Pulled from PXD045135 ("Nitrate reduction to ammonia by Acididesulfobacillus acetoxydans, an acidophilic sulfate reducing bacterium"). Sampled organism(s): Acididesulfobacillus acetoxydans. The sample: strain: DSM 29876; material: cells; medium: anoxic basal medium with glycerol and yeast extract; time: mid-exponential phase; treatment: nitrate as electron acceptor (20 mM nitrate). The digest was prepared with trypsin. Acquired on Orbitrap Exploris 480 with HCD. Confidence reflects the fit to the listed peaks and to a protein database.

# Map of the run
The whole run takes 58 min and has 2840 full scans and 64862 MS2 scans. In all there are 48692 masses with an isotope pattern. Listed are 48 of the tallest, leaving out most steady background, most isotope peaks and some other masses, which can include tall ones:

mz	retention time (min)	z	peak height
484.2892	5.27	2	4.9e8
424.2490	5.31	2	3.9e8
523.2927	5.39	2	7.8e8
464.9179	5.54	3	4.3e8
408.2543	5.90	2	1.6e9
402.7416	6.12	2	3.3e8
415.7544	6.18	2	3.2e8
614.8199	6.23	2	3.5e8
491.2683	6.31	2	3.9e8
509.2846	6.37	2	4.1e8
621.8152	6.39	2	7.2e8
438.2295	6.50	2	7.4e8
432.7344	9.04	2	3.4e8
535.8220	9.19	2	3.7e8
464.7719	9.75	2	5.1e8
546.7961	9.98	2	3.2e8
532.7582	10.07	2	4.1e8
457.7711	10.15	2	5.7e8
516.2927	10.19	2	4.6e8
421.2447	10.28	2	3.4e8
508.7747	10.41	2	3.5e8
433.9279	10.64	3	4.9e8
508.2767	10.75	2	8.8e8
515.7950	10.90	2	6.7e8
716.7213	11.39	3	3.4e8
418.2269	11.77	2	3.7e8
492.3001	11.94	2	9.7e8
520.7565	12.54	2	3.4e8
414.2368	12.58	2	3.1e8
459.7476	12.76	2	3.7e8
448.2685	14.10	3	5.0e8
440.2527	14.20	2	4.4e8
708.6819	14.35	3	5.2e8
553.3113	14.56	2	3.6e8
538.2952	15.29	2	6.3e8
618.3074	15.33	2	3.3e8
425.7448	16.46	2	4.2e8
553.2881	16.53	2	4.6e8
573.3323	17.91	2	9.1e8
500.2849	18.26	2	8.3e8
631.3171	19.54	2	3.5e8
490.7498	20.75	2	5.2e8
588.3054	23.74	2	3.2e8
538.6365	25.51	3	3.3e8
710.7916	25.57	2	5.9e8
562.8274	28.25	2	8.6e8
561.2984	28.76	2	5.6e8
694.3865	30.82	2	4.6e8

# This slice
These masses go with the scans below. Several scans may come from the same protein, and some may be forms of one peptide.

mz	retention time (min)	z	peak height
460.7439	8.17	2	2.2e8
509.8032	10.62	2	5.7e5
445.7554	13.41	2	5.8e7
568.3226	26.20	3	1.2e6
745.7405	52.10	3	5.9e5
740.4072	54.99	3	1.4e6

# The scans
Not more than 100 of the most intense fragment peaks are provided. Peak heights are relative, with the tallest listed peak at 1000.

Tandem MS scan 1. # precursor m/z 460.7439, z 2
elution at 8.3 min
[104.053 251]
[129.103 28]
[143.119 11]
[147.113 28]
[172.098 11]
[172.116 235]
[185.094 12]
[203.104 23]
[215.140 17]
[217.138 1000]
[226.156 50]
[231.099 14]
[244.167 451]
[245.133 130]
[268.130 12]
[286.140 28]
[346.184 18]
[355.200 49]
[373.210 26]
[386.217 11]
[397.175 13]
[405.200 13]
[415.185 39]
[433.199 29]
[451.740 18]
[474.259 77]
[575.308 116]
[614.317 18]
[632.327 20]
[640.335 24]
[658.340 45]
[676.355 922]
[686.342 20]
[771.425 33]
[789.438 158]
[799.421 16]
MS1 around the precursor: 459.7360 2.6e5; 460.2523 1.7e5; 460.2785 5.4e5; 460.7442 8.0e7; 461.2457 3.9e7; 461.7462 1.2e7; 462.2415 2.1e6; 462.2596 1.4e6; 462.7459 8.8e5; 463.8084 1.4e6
Rank 1: MITTTEPK
How sure: 99%
Close rivals: none close
Fragment ions:
* 147.113 = y1
* 244.167 = y2
* 373.210 = y3
* 474.259 = y4
* 575.308 = y5
* 676.355 = y6
* 789.438 = y7
* 245.133 = b2
* 346.184 = b3
* 129.103 = y1-H2O
* 226.156 = y2-H2O
* 355.200 = y3-H2O
* 658.340 = y6-H2O
* 771.425 = y7-H2O
* 386.217 = y7-H2O^2
* 217.138 = a2
* 451.740 = prec-H2O^2
* 185.094 = internal TT-H2O
* 203.104 = internal TT
* 215.140 = internal IT
* 231.099 = internal TE
* 433.199 = internal TTTE
* 104.053 = imm(M)

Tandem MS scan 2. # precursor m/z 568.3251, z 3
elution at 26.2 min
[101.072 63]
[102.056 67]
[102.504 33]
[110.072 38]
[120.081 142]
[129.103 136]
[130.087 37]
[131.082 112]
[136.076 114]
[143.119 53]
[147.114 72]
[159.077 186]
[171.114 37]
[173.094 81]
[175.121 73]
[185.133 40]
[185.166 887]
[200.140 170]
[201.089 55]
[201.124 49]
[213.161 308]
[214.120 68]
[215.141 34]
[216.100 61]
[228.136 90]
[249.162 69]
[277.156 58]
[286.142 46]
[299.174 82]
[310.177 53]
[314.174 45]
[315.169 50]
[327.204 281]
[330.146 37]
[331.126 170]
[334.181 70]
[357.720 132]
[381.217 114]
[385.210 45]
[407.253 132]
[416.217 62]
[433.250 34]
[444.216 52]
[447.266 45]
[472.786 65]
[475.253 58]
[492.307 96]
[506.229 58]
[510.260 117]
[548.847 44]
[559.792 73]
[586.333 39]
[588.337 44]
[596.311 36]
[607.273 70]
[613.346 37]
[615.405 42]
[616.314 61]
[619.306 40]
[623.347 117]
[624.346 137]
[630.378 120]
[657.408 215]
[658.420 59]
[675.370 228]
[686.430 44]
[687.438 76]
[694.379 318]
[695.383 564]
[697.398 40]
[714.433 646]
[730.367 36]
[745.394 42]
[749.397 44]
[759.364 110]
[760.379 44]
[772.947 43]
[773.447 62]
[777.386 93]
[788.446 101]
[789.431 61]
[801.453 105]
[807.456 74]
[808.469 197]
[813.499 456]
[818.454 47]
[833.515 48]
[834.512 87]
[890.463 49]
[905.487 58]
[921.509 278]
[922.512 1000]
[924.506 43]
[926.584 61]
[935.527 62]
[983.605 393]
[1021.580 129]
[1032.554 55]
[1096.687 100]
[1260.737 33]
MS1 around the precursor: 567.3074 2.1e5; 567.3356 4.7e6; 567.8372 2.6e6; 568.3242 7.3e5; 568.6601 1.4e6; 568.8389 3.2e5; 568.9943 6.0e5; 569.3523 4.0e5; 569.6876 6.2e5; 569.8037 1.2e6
Rank 1: TGGDIYIGIVGPVRTGK
How sure: 99%
Close rivals: none close
Fragment ions:
* 147.114 = y1
* 657.408 = y6
* 714.433 = y7
* 357.720 = y7^2
* 813.499 = y8
* 407.253 = y8^2
* 926.584 = y9
* 983.605 = y10
* 492.307 = y10^2
* 1096.687 = y11
* 548.847 = y11^2
* 630.378 = y12^2
* 772.947 = y15^2
* 801.453 = y16^2
* 159.077 = b2
* 216.100 = b3
* 331.126 = b4
* 444.216 = b5
* 607.273 = b6
* 777.386 = b8
* 890.463 = b9
* 129.103 = y1-H2O
* 130.087 = y1-NH3
* 697.398 = y7-NH3
* 759.364 = b8-H2O
* 131.082 = a2
* 416.217 = a5
* 286.142 = internal GDI
* 334.181 = internal YIG
* 447.266 = internal IYIG
* 136.076 = imm(Y)
* 773.447 = y15^2 13C
Looks chimeric with: LVNIAIEAYK, 2+, precursor 567.34. Ions: b2 213.161, y2 310.177, b3 327.204, y3 381.217, y4 510.260, y5 623.347, y6 694.379, y8 921.509

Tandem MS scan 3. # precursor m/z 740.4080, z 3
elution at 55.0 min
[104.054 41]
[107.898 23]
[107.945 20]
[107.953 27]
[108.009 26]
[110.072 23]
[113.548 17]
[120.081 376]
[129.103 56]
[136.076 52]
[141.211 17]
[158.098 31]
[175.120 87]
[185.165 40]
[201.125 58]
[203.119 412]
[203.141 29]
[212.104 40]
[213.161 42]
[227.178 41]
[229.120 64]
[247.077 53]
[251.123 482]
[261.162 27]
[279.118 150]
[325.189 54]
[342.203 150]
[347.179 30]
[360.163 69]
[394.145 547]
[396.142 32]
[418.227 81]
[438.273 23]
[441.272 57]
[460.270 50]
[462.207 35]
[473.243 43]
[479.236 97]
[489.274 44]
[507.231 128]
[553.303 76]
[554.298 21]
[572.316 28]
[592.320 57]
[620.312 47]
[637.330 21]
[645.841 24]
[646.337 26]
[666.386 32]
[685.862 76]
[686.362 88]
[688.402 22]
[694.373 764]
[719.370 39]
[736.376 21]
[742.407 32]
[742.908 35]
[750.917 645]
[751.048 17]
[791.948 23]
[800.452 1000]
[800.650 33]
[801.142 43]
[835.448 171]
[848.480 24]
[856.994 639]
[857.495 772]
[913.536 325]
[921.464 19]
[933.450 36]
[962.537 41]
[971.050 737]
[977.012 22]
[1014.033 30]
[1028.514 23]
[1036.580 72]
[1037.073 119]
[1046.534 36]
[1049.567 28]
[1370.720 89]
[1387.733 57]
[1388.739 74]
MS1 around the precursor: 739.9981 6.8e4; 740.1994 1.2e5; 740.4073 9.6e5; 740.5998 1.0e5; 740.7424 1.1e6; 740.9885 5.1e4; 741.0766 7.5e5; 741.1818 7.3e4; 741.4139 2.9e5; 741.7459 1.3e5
Rank 1: FMDLLVLPNILDVFERER
How sure: 99%
Close rivals: none close
Fragment ions:
* 175.120 = y1
* 460.270 = y3
* 736.376 = y5
* 835.448 = y6
* 418.227 = y6^2
* 645.841 = y10^2
* 1387.733 = y11
* 694.373 = y11^2
* 750.917 = y12^2
* 800.452 = y13^2
* 856.994 = y14^2
* 913.536 = y15^2
* 971.050 = y16^2
* 279.118 = b2
* 394.145 = b3
* 507.231 = b4
* 620.312 = b5
* 933.450 = y7-NH3
* 1046.534 = y8-NH3
* 637.330 = y10-NH3^2
* 1370.720 = y11-NH3
* 685.862 = y11-NH3^2
* 742.407 = y12-NH3^2
* 848.480 = y14-NH3^2
* 962.537 = y16-NH3^2
* 251.123 = a2
* 479.236 = a4
* 592.320 = a5
* 185.165 = internal LV-CO
* 201.125 = internal DL-CO
* 212.104 = internal PN
* 213.161 = internal LV
* 227.178 = internal LL
* 229.120 = internal DL
* 247.077 = internal MD
* 325.189 = internal LPN
* 342.203 = internal DLL
* 360.163 = internal MDL
* 438.273 = internal LPNI
* 441.272 = internal DLLV
* 473.243 = internal MDLL
* 553.303 = internal PNILD
* 104.054 = imm(M)
* 120.081 = imm(F)
* 646.337 = y10^2 13C
* 686.362 = y11-NH3^2 13C
* 742.908 = y12-NH3^2 13C
* 857.495 = y14^2 13C
* 1388.739 = y11 13C

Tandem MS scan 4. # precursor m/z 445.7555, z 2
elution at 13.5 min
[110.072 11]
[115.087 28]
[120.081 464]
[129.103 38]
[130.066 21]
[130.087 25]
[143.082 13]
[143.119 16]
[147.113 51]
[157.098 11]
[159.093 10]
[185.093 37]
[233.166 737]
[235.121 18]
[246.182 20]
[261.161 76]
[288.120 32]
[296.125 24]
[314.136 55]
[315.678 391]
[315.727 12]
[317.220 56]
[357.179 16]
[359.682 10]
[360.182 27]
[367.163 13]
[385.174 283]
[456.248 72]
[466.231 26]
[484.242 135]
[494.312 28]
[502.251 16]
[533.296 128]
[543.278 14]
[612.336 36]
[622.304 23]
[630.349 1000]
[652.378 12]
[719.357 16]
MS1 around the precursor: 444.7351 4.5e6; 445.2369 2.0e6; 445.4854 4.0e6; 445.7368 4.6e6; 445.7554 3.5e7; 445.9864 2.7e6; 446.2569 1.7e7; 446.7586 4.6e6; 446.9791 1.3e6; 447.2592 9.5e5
Rank 1: FIPSEAVK
How sure: 99%
Close rivals: none close
Fragment ions:
* 147.113 = y1
* 246.182 = y2
* 317.220 = y3
* 533.296 = y5
* 630.349 = y6
* 315.678 = y6^2
* 261.161 = b2
* 129.103 = y1-H2O
* 130.087 = y1-NH3
* 612.336 = y6-H2O
* 233.166 = a2
* 157.098 = internal PS-CO
* 185.093 = internal PS
* 288.120 = internal SEA
* 296.125 = internal PSE-H2O
* 314.136 = internal PSE
* 385.174 = internal PSEA
* 484.242 = internal PSEAV
* 120.081 = imm(F)

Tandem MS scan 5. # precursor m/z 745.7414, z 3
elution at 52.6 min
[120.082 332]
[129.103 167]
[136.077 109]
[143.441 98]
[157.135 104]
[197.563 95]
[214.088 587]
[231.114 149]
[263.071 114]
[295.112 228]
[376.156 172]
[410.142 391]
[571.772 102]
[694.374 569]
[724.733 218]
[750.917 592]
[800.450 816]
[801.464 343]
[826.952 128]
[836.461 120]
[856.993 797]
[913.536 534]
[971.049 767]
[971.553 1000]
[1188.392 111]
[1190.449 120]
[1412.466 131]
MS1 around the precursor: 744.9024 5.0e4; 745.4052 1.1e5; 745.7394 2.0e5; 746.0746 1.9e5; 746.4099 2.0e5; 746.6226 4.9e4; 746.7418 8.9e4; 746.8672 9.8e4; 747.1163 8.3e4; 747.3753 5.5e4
Relative to scan 3, the neutral mass is about 16.00 Da heavier. Shared peaks include that scan's y11^2, y12^2, y13^2, y14^2, y15^2 and y16^2. Moved by the same mass: that scan's b2 to 295.112, b3 to 410.142.
Rank 1: FM(ox)DLLVLPNILDVFERER
How sure: 90%
Close rivals: none close
Fragment ions:
* 694.374 = y11^2
* 750.917 = y12^2
* 800.450 = y13^2
* 856.993 = y14^2
* 913.536 = y15^2
* 971.049 = y16^2
* 295.112 = b2
* 410.142 = b3
* 231.114 = b2-CH4SO
* 263.071 = internal M(ox)D
* 376.156 = internal M(ox)DL
* 120.082 = imm(F)
* 971.553 = y16^2 13C

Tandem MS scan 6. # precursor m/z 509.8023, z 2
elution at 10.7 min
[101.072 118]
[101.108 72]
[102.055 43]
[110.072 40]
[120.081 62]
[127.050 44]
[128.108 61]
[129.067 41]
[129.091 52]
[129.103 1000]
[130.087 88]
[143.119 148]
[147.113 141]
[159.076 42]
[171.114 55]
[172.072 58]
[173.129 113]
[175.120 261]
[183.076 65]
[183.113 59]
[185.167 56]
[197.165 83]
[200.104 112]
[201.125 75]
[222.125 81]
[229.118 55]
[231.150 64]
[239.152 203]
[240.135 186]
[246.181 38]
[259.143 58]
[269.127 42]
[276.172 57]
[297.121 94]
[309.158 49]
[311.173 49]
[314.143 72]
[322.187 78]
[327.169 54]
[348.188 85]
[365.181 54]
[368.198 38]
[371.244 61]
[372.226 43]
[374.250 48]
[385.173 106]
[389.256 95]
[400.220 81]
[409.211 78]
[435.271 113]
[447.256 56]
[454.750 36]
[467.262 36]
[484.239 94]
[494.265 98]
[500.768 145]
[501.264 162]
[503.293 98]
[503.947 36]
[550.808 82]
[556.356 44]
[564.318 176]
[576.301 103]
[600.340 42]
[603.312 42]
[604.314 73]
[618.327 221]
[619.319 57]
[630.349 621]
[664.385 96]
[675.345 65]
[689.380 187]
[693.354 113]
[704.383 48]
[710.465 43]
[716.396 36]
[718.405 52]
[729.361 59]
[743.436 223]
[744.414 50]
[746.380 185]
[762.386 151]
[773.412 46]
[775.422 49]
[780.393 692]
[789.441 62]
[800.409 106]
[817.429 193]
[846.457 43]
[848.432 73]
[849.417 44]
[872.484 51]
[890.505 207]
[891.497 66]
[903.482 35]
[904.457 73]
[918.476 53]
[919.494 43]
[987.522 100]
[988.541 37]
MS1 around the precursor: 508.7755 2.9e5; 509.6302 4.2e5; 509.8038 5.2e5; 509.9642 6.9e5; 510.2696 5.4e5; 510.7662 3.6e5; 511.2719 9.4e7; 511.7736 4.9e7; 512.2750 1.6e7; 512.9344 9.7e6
Against scan 4, this peptide measures about 128.09 Da heavier. The peaks in common include that scan's y1, y2 and y6. Moved by the same mass: scan 4's b2 to 389.256 (b3 here).
Rank 1: KFIPSEAVK
How sure: 98%
Close rivals: none close
Fragment ions:
* 147.113 = y1
* 246.181 = y2
* 630.349 = y6
* 743.436 = y7
* 890.505 = y8
* 276.172 = b2
* 389.256 = b3
* 773.412 = b7
* 872.484 = b8
* 129.103 = y1-H2O
* 130.087 = y1-NH3
* 259.143 = b2-NH3
* 371.244 = b3-H2O
* 372.226 = b3-NH3
* 101.108 = a1
* 102.055 = imm(E)
* 120.081 = imm(F)

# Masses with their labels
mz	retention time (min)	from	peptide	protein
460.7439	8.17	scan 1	MITTTEPK	Stage IV sporulation protein A (A0A8S0Y3G1)
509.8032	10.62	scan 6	KFIPSEAVK	Stage IV sporulation protein A (A0A8S0Y3G1)
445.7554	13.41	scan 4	FIPSEAVK	Stage IV sporulation protein A (A0A8S0Y3G1)
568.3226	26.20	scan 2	TGGDIYIGIVGPVRTGK	Stage IV sporulation protein A (A0A8S0Y3G1)
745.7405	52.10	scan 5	FM(ox)DLLVLPNILDVFERER	Stage IV sporulation protein A (A0A8S0Y3G1)
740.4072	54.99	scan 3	FMDLLVLPNILDVFERER	Stage IV sporulation protein A (A0A8S0Y3G1)

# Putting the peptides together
- Scans 1, 2, 3, 4, 5 and 6: 5 peptides of Stage IV sporulation protein A (DEACI_2607, A0A8S0Y3G1). These scans cover residues 14-30, 37-54 and 67-82 of its 494 residues.